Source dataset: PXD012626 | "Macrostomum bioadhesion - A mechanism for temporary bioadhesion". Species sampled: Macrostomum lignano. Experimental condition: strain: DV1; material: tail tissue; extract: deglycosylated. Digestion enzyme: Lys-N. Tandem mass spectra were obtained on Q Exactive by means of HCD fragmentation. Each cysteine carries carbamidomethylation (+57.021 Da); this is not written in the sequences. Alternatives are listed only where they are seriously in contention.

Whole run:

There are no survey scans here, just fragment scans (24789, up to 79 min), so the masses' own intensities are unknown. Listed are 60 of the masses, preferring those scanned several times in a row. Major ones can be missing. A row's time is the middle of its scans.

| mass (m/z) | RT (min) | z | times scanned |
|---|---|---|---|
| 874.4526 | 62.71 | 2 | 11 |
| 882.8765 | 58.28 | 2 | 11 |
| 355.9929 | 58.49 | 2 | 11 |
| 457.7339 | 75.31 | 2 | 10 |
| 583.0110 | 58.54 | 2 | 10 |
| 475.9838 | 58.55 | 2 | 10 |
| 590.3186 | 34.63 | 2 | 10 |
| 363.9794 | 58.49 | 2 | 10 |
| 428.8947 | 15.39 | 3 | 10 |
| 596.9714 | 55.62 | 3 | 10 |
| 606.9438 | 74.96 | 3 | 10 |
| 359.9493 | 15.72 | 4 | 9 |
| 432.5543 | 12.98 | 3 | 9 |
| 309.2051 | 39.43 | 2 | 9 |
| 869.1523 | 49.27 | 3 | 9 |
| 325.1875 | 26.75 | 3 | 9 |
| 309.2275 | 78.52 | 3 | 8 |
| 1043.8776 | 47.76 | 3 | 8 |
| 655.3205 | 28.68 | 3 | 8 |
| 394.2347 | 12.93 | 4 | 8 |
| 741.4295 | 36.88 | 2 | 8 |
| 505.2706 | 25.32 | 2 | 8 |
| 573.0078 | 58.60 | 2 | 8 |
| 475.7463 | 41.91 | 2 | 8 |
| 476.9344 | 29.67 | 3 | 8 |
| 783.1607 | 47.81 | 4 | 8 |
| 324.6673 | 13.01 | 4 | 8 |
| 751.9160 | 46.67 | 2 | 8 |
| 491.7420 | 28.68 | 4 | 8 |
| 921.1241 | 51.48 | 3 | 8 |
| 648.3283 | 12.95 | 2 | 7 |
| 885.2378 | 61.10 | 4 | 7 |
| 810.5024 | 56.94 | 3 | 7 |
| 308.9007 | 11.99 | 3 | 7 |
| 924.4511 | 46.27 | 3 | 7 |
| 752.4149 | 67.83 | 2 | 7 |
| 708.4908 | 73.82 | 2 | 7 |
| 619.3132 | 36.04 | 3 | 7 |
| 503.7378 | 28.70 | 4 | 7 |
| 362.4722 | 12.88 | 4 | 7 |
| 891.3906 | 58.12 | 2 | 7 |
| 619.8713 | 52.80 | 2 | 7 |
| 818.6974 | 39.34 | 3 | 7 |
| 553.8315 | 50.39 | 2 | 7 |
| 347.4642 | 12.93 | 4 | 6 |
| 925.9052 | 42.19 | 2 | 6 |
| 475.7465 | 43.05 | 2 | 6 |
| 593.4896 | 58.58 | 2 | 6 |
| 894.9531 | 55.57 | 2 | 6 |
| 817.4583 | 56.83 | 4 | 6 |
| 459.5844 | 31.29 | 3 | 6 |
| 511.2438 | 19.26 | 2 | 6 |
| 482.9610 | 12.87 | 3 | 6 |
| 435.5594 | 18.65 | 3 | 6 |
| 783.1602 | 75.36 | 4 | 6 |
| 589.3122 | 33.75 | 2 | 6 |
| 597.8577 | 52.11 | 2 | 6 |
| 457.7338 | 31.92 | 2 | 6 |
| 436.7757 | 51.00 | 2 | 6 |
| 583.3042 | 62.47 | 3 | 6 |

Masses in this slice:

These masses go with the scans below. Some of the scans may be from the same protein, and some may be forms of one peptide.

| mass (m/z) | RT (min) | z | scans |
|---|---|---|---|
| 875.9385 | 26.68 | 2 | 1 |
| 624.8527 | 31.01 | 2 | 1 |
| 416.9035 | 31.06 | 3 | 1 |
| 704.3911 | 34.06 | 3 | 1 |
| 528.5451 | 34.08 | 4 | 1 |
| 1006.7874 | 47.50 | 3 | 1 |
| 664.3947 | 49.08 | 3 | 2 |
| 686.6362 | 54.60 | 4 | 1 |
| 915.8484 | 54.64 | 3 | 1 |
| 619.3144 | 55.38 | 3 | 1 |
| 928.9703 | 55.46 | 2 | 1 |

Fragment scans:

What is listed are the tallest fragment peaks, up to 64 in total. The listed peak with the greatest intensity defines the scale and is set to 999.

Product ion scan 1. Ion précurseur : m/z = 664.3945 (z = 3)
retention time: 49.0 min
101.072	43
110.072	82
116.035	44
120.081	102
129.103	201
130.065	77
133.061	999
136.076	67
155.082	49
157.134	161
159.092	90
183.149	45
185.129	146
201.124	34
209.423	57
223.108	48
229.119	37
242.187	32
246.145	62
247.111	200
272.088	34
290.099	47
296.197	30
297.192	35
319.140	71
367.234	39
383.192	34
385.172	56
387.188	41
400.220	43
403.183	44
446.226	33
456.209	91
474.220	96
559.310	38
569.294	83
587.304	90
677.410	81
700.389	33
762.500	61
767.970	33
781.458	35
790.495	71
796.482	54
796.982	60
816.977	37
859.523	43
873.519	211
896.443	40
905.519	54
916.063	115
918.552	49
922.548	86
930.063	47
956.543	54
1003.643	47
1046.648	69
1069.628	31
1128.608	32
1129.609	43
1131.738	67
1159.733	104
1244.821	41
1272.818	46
Possible sequences:
- LASDSIIKQIPRVLGPGLN (0.99)
Peaks accounted for: {"101.072": "immonium Q", "116.035": "y1-NH3", "133.061": "y1", "155.082": "int. GP", "157.134": "a2", "185.129": "b2", "201.124": "int. SI", "229.119": "y2-NH3", "242.187": "int. IK", "246.145": "y2", "272.088": "int. SDS-H2O", "290.099": "int. SDS", "367.234": "int. VLGP", "383.192": "y4-NH3", "387.188": "b4", "400.220": "y4", "403.183": "int. SDSI", "446.226": "a5", "456.209": "b5-H2O", "474.220": "b5", "559.310": "a6", "569.294": "b6-H2O", "587.304": "b6", "700.389": "b7", "767.970": "b14^2", "796.482": "b15^2", "796.982": "b15^2 13C", "873.519": "b17^2", "905.519": "y9-NH3", "922.548": "y9", "930.063": "b18^2", "956.543": "b9", "1069.628": "b10"}

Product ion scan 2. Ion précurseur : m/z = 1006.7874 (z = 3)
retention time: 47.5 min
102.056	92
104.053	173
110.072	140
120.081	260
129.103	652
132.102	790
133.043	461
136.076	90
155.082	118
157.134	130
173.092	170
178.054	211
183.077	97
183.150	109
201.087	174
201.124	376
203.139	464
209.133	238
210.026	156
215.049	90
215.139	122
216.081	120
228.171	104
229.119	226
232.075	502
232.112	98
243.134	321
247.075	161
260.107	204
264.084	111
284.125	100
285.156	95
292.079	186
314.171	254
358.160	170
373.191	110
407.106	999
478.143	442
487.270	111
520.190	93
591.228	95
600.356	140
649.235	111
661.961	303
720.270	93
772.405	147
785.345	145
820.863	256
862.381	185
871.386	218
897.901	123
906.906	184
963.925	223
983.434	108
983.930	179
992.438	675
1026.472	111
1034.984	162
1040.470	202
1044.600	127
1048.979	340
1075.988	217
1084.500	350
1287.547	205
Possible sequences:
- KVCVLGDQQHCDEATANGLACMDIEAL (0.99)
Peaks accounted for: {"102.056": "immonium E", "104.053": "immonium M", "110.072": "immonium H", "132.102": "y1", "133.043": "immonium C(cam)", "155.082": "int. AT-H2O", "173.092": "int. AT", "183.077": "int. EA-H2O", "201.087": "int. EA", "201.124": "int. DI-CO", "203.139": "y2", "215.139": "int. IE-CO", "228.171": "b2", "229.119": "int. DI", "232.075": "int. AC", "232.112": "int. VC-CO", "243.134": "int. IE", "247.075": "int. MD", "260.107": "int. VC", "264.084": "int. CM-CO", "285.156": "int. NGL", "292.079": "int. CM", "314.171": "y3-H2O", "358.160": "int. DIE", "373.191": "int. CVL", "407.106": "int. CMD", "478.143": "int. ACMD", "487.270": "b4", "520.190": "int. CMDI", "600.356": "b5", "772.405": "b7", "785.345": "b13^2", "820.863": "b14^2", "862.381": "b15-H2O^2", "871.386": "b15^2", "897.901": "b16-H2O^2", "906.906": "b16^2", "963.925": "b17^2", "983.434": "b18-H2O^2", "983.930": "b18-NH3^2", "992.438": "b18^2", "1040.470": "b19-NH3^2", "1048.979": "b19^2", "1075.988": "b20-NH3^2", "1084.500": "b20^2", "1287.547": "b23^2"}

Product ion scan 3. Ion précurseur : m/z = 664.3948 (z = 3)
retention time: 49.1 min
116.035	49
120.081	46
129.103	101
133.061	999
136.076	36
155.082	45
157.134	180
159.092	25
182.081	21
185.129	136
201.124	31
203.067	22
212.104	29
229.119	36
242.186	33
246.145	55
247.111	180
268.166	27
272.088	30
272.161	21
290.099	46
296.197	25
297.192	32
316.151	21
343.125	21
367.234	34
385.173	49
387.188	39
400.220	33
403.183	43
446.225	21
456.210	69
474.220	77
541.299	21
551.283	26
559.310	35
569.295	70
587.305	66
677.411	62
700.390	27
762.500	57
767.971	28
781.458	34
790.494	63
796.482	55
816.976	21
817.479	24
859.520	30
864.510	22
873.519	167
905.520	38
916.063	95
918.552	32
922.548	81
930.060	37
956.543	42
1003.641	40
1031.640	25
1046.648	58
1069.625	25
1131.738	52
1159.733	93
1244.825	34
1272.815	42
The same precursor as scan 1 and at about the same time. Shared peaks include scan 1's b14^2, b15^2, b17^2, b18^2, y1, y2, y4 and y9.
Possible sequences:
- LASDSIIKQIPRVLGPGLN (0.99)
Peaks accounted for: {"116.035": "y1-NH3", "133.061": "y1", "155.082": "int. GP", "157.134": "a2", "185.129": "b2", "201.124": "int. SI", "203.067": "int. SD", "212.104": "int. GPG", "229.119": "y2-NH3", "242.186": "int. IK", "246.145": "y2", "268.166": "int. LGP", "272.088": "int. SDS-H2O", "272.161": "b3", "290.099": "int. SDS", "316.151": "int. DSI", "367.234": "int. VLGP", "387.188": "b4", "400.220": "y4", "403.183": "int. SDSI", "446.225": "a5", "456.210": "b5-H2O", "474.220": "b5", "559.310": "a6", "569.295": "b6-H2O", "587.305": "b6", "700.390": "b7", "767.971": "b14^2", "796.482": "b15^2", "864.510": "b17-H2O^2", "873.519": "b17^2", "905.520": "y9-NH3", "922.548": "y9", "930.060": "b18^2", "956.543": "b9", "1069.625": "b10"}

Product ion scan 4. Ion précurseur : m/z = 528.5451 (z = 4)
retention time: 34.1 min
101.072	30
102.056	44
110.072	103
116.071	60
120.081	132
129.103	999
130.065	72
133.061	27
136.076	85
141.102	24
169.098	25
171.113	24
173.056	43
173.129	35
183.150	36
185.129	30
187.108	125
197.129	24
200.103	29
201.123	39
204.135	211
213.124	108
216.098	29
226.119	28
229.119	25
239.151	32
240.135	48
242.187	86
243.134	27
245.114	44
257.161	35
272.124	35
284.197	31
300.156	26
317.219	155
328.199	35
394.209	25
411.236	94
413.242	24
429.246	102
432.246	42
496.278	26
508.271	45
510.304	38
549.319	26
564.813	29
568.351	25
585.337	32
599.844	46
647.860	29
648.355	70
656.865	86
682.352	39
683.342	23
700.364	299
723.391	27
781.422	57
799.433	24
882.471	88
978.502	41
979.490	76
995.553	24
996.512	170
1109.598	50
Possible sequences:
- KQATVGDVNTERPGLLDLKG (0.99)
Peaks accounted for: {"101.072": "immonium Q", "102.056": "immonium E", "187.108": "y2-NH3", "204.135": "y2", "239.151": "b2-H2O", "240.135": "b2-NH3", "257.161": "b2", "272.124": "int. VGD", "284.197": "int. GLL", "317.219": "y3", "328.199": "b3", "411.236": "b4-H2O", "429.246": "b4", "432.246": "y4", "496.278": "int. PGLLD", "510.304": "b5-H2O", "549.319": "y10^2", "585.337": "b6", "599.844": "y11^2", "647.860": "y12-H2O^2", "648.355": "y12-NH3^2", "656.865": "y12^2", "682.352": "b7-H2O", "683.342": "b7-NH3", "700.364": "b7", "781.422": "b8-H2O", "799.433": "b8", "996.512": "b10-H2O"}

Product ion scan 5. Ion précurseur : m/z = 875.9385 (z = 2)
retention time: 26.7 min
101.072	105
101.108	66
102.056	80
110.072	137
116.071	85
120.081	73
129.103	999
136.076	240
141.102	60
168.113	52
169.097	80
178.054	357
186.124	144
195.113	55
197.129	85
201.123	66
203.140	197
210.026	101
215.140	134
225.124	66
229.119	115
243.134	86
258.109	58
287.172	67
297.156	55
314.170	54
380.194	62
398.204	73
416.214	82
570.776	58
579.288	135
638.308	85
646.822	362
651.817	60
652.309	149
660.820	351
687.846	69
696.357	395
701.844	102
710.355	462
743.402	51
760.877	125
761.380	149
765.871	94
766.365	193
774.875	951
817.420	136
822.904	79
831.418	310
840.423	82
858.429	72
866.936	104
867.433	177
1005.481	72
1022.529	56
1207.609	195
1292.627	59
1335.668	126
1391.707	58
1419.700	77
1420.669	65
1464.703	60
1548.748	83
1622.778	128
Possible sequences:
- KGTEQGQARSNYVELA (0.99)
Peaks accounted for: {"101.072": "immonium Q", "101.108": "a1", "102.056": "immonium E", "136.076": "immonium Y", "168.113": "b2-H2O", "169.097": "b2-NH3", "186.124": "b2", "201.123": "int. VE-CO", "203.140": "y2", "215.140": "int. EL-CO", "225.124": "int. EL-H2O", "229.119": "int. VE", "243.134": "int. EL", "258.109": "int. EQ", "287.172": "b3", "314.170": "y3-H2O", "398.204": "b4-H2O", "416.214": "b4", "570.776": "b11-NH3^2", "579.288": "b11^2", "651.817": "b12-H2O^2", "652.309": "b12-NH3^2", "660.820": "b12^2", "701.844": "b13-NH3^2", "710.355": "b13^2", "765.871": "b14-H2O^2", "766.365": "b14-NH3^2", "774.875": "b14^2", "822.904": "b15-NH3^2", "831.418": "b15^2", "866.936": "parent-H2O^2", "867.433": "parent-NH3^2", "1022.529": "y9", "1207.609": "y11", "1335.668": "y12", "1391.707": "a13", "1419.700": "b13", "1464.703": "y13", "1548.748": "b14", "1622.778": "y15"}

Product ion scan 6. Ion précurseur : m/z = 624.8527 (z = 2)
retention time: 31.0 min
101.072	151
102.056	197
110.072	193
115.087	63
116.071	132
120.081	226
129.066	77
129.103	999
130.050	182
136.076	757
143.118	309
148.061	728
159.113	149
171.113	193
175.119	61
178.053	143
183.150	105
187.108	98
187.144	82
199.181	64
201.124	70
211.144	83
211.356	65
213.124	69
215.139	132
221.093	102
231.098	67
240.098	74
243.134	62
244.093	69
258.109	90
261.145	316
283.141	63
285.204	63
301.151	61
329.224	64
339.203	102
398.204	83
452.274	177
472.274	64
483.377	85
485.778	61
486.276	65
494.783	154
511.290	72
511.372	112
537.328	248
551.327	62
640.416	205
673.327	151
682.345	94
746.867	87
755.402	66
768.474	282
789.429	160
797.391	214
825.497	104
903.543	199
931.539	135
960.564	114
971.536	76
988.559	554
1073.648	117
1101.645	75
Possible sequences:
- KRLIEQYGLE (0.99)
Peaks accounted for: {"101.072": "immonium Q", "102.056": "immonium E", "130.050": "y1-H2O", "136.076": "immonium Y", "148.061": "y1", "243.134": "y2-H2O", "261.145": "y2", "285.204": "b2", "483.377": "a4", "485.778": "b8-H2O^2", "486.276": "b8-H2O^2 13C", "494.783": "b8^2", "511.372": "b4", "551.327": "b9^2", "640.416": "b5", "768.474": "b6", "903.543": "a7", "931.539": "b7", "960.564": "a8", "971.536": "b8-NH3", "988.559": "b8", "1073.648": "a9", "1101.645": "b9"}

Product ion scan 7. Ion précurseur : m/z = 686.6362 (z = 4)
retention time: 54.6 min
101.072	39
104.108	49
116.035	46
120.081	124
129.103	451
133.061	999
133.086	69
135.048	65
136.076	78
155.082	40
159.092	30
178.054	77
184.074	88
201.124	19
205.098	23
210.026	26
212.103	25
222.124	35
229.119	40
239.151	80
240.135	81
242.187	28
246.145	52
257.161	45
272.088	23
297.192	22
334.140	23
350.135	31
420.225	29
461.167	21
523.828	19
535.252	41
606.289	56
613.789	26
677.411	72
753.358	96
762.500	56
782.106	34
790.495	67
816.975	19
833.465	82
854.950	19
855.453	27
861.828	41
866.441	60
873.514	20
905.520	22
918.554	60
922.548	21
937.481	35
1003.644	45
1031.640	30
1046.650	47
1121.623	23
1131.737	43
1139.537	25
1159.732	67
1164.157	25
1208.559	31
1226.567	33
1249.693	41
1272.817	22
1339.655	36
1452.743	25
Relative to scan 3, the neutral mass is about 752.35 Da heavier. The peaks in common include that scan's y1, y2 and y9. Moved by the same mass: that scan's b2 to 937.481 (b8 here), b4 to 1139.537 (b10 here), b5 to 1226.567 (b11 here), b6 to 1339.655 (b12 here), b7 to 1452.743 (b13 here).
Possible sequences:
- KQYDAFLASDSIIKQIPRVLGPGLN (0.99)
Peaks accounted for: {"101.072": "immonium Q", "116.035": "y1-NH3", "120.081": "immonium F", "133.061": "y1", "136.076": "immonium Y", "155.082": "int. GP", "201.124": "int. SI", "212.103": "int. GPG", "229.119": "y2-NH3", "239.151": "b2-H2O", "240.135": "b2-NH3", "242.187": "int. IK", "246.145": "y2", "257.161": "b2", "334.140": "int. DAF", "350.135": "int. YDA", "420.225": "b3", "535.252": "b4", "606.289": "b5", "613.789": "b11^2", "753.358": "b6", "782.106": "b21^3", "833.465": "b23^3", "854.950": "b15^2", "855.453": "b15^2 13C", "866.441": "b7", "905.520": "y9-NH3", "922.548": "y9", "937.481": "b8", "1139.537": "b10", "1208.559": "b11-H2O", "1226.567": "b11", "1249.693": "b23^2", "1339.655": "b12", "1452.743": "b13"}

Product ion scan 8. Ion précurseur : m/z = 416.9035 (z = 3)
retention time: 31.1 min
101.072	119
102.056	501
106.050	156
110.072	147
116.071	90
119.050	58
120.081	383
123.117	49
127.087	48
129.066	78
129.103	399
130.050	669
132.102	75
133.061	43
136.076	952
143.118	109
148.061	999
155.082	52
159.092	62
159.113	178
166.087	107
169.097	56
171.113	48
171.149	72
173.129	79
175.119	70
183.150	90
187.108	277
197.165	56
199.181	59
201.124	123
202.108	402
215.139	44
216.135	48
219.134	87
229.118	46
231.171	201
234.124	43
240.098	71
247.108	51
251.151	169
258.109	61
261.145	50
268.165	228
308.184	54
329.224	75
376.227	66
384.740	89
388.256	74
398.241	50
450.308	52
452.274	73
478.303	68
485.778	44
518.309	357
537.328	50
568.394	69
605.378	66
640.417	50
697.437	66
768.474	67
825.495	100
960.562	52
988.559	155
Same neutral mass as scan 6, at another charge and at about the same time. Shared peaks include scan 6's b5, b6, b8, y1 and y2.
Possible sequences:
- KRLIEQYGLE (0.90)
Peaks accounted for: {"101.072": "immonium Q", "102.056": "immonium E", "130.050": "y1-H2O", "136.076": "immonium Y", "148.061": "y1", "261.145": "y2", "376.227": "b6-NH3^2", "384.740": "b6^2", "485.778": "b8-H2O^2", "640.417": "b5", "768.474": "b6", "960.562": "a8", "988.559": "b8"}

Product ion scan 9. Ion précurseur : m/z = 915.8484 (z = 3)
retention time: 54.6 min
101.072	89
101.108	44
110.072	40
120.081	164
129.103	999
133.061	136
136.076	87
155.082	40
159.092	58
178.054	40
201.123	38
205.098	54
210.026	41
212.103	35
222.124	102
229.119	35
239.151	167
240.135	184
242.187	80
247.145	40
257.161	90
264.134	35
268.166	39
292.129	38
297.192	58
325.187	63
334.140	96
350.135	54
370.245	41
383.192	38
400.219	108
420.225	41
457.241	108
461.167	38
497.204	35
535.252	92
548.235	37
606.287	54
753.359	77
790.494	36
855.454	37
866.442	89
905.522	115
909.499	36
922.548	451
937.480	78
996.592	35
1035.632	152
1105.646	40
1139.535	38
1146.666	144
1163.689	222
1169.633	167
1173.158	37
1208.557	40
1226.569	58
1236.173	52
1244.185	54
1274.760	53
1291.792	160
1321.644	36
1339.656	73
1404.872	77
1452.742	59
Possible sequences:
- KQYDAFLASDSIIKQIPRVLGPGLN at M+2 (0.99)
Peaks accounted for: {"101.072": "immonium Q", "101.108": "a1", "120.081": "immonium F", "133.061": "y1", "136.076": "immonium Y", "155.082": "int. GP", "201.123": "int. SI", "212.103": "int. GPG", "229.119": "y2-NH3", "239.151": "b2-H2O", "240.135": "b2-NH3", "242.187": "int. IK", "257.161": "b2", "264.134": "int. QY-CO", "268.166": "int. LGP", "292.129": "int. QY", "325.187": "int. LGPG", "334.140": "int. DAF", "350.135": "int. YDA", "370.245": "int. IKQ", "383.192": "y4-NH3", "400.219": "y4", "420.225": "b3", "457.241": "y5", "497.204": "int. YDAF", "535.252": "b4", "606.287": "b5", "753.359": "b6", "866.442": "b7", "905.522": "y9-NH3", "909.499": "parent-NH3^3", "922.548": "y9", "937.480": "b8", "1035.632": "y10", "1139.535": "b10", "1146.666": "y11-NH3", "1163.689": "y11", "1208.557": "b11-H2O", "1226.569": "b11", "1244.185": "y23^2", "1274.760": "y12-NH3", "1291.792": "y12", "1321.644": "b12-H2O", "1339.656": "b12", "1404.872": "y13", "1452.742": "b13"}

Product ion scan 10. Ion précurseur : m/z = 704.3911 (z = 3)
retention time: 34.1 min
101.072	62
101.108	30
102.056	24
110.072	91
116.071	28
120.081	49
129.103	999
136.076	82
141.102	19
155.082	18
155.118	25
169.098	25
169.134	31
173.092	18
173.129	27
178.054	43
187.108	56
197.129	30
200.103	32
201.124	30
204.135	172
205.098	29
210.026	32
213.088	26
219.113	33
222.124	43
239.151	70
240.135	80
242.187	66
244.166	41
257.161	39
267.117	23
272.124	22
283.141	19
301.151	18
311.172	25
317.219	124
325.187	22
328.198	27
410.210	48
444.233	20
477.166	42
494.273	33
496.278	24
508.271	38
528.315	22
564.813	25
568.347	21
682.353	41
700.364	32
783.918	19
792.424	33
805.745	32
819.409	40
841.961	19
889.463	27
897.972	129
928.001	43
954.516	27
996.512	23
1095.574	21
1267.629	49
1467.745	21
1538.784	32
Same neutral mass as scan 4, in a different charge state and at about the same time. Shared peaks include that scan's b2, b3, b7, y2 and y3.
Possible sequences:
- KQATVGDVNTERPGLLDLKG (0.90)
Peaks accounted for: {"101.072": "immonium Q", "101.108": "a1", "102.056": "immonium E", "187.108": "y2-NH3", "204.135": "y2", "239.151": "b2-H2O", "240.135": "b2-NH3", "257.161": "b2", "272.124": "int. VGD", "283.141": "int. QAT-H2O", "301.151": "int. QAT", "311.172": "b3-NH3", "317.219": "y3", "328.198": "b3", "496.278": "int. PGLLD", "528.315": "b5", "682.353": "b7-H2O", "700.364": "b7", "783.918": "b15^2", "792.424": "y15^2", "841.961": "y16^2", "889.463": "b17-NH3^2", "897.972": "b17^2", "928.001": "y18^2", "954.516": "b18^2", "996.512": "b10-H2O"}

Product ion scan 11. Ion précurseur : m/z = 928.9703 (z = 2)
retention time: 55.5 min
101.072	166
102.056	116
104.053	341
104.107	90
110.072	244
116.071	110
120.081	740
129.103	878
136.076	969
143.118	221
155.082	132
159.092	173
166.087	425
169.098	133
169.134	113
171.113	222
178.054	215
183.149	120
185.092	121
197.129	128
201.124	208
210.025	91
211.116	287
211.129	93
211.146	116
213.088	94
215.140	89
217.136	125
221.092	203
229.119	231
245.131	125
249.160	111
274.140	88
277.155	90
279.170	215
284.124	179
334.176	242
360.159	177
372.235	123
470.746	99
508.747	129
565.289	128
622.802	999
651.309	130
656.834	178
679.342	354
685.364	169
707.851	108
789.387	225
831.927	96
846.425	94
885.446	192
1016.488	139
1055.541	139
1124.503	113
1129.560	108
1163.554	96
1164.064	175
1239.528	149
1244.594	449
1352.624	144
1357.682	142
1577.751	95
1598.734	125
Possible sequences:
- KSRPTDAEMLDLYGLF at M+1 (0.99)
Peaks accounted for: {"102.056": "immonium E", "104.053": "immonium M", "120.081": "immonium F", "136.076": "immonium Y", "143.118": "int. GL-CO", "166.087": "y1", "171.113": "int. GL", "201.124": "int. LD-CO", "217.136": "int. ML-CO", "221.092": "int. YG", "229.119": "int. LD", "245.131": "int. ML", "249.160": "int. LY-CO", "277.155": "int. LY", "279.170": "y2", "334.176": "int. LYG", "360.159": "int. MLD", "372.235": "b3", "508.747": "b9^2", "565.289": "b10^2", "622.802": "b11^2", "679.342": "b12^2", "685.364": "b6", "789.387": "b14^2", "885.446": "b8", "1016.488": "b9", "1129.560": "b10", "1244.594": "b11", "1357.682": "b12", "1577.751": "b14"}

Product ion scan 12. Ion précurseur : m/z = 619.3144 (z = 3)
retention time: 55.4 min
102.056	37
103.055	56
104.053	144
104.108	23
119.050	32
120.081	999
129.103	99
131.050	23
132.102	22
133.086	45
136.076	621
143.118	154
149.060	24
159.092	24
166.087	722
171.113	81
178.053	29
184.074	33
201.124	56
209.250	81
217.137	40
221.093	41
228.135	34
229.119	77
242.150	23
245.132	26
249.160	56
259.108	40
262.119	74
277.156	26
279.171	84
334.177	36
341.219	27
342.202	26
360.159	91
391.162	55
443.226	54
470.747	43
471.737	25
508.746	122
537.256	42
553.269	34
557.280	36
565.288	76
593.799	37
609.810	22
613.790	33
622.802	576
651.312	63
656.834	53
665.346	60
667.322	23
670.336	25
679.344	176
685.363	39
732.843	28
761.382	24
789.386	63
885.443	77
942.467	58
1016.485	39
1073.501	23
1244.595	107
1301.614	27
Possible sequences:
- KSRPTDAEMLDLYGLF (0.99)
Peaks accounted for: {"102.056": "immonium E", "104.053": "immonium M", "120.081": "immonium F", "136.076": "immonium Y", "143.118": "int. GL-CO", "166.087": "y1", "171.113": "int. GL", "201.124": "int. LD-CO", "217.137": "int. ML-CO", "221.093": "int. YG", "229.119": "int. LD", "245.132": "int. ML", "277.156": "b5-NH3^2", "279.171": "y2", "334.177": "b6-H2O^2", "342.202": "int. LDL", "360.159": "int. MLD", "443.226": "b8^2", "508.746": "b9^2", "565.288": "b10^2", "622.802": "b11^2", "670.336": "b12-H2O^2", "679.344": "b12^2", "685.363": "b6", "789.386": "b14^2", "885.443": "b8", "1016.485": "b9", "1244.595": "b11"}

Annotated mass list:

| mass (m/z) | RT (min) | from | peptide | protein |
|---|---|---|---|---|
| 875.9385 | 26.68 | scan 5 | KGTEQGQARSNYVELA | ACB domain-containing protein (A0A267EX94) |
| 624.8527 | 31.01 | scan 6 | KRLIEQYGLE | ACB domain-containing protein (A0A267EX94) |
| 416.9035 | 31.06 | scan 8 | KRLIEQYGLE | ACB domain-containing protein (A0A267EX94) |
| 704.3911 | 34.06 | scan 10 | KQATVGDVNTERPGLLDLKG | ACB domain-containing protein (A0A267EX94) |
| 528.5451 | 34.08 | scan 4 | KQATVGDVNTERPGLLDLKG | ACB domain-containing protein (A0A267EX94) |
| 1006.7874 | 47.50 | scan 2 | KVCVLGDQQHCDEATANGLACMDIEAL | Large ribosomal subunit protein uL1 (A0A1I8HH08) |
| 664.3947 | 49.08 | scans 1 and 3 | LASDSIIKQIPRVLGPGLN | Large ribosomal subunit protein uL1 (A0A1I8HH08) |
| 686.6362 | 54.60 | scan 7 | KQYDAFLASDSIIKQIPRVLGPGLN | Large ribosomal subunit protein uL1 (A0A1I8HH08) |
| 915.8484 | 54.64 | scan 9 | KQYDAFLASDSIIKQIPRVLGPGLN at M+2 | Large ribosomal subunit protein uL1 (A0A1I8HH08) |
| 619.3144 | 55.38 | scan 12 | KSRPTDAEMLDLYGLF | ACB domain-containing protein (A0A267EX94) |
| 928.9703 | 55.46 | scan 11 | KSRPTDAEMLDLYGLF at M+1 | ACB domain-containing protein (A0A267EX94) |

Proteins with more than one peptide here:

- Scans 1, 2, 3, 7 and 9: 3 peptides of Large ribosomal subunit protein uL1 (A0A1I8HH08). These scans cover residues 2134-2160 and 2175-2199 of its 2901 residues.
- Scans 4, 5, 6, 8, 10, 11 and 12: 4 peptides of ACB domain-containing protein (BOX15_Mlig029997g1, A0A267EX94). These scans cover residues 17-52 and 63-88 of its 88 residues.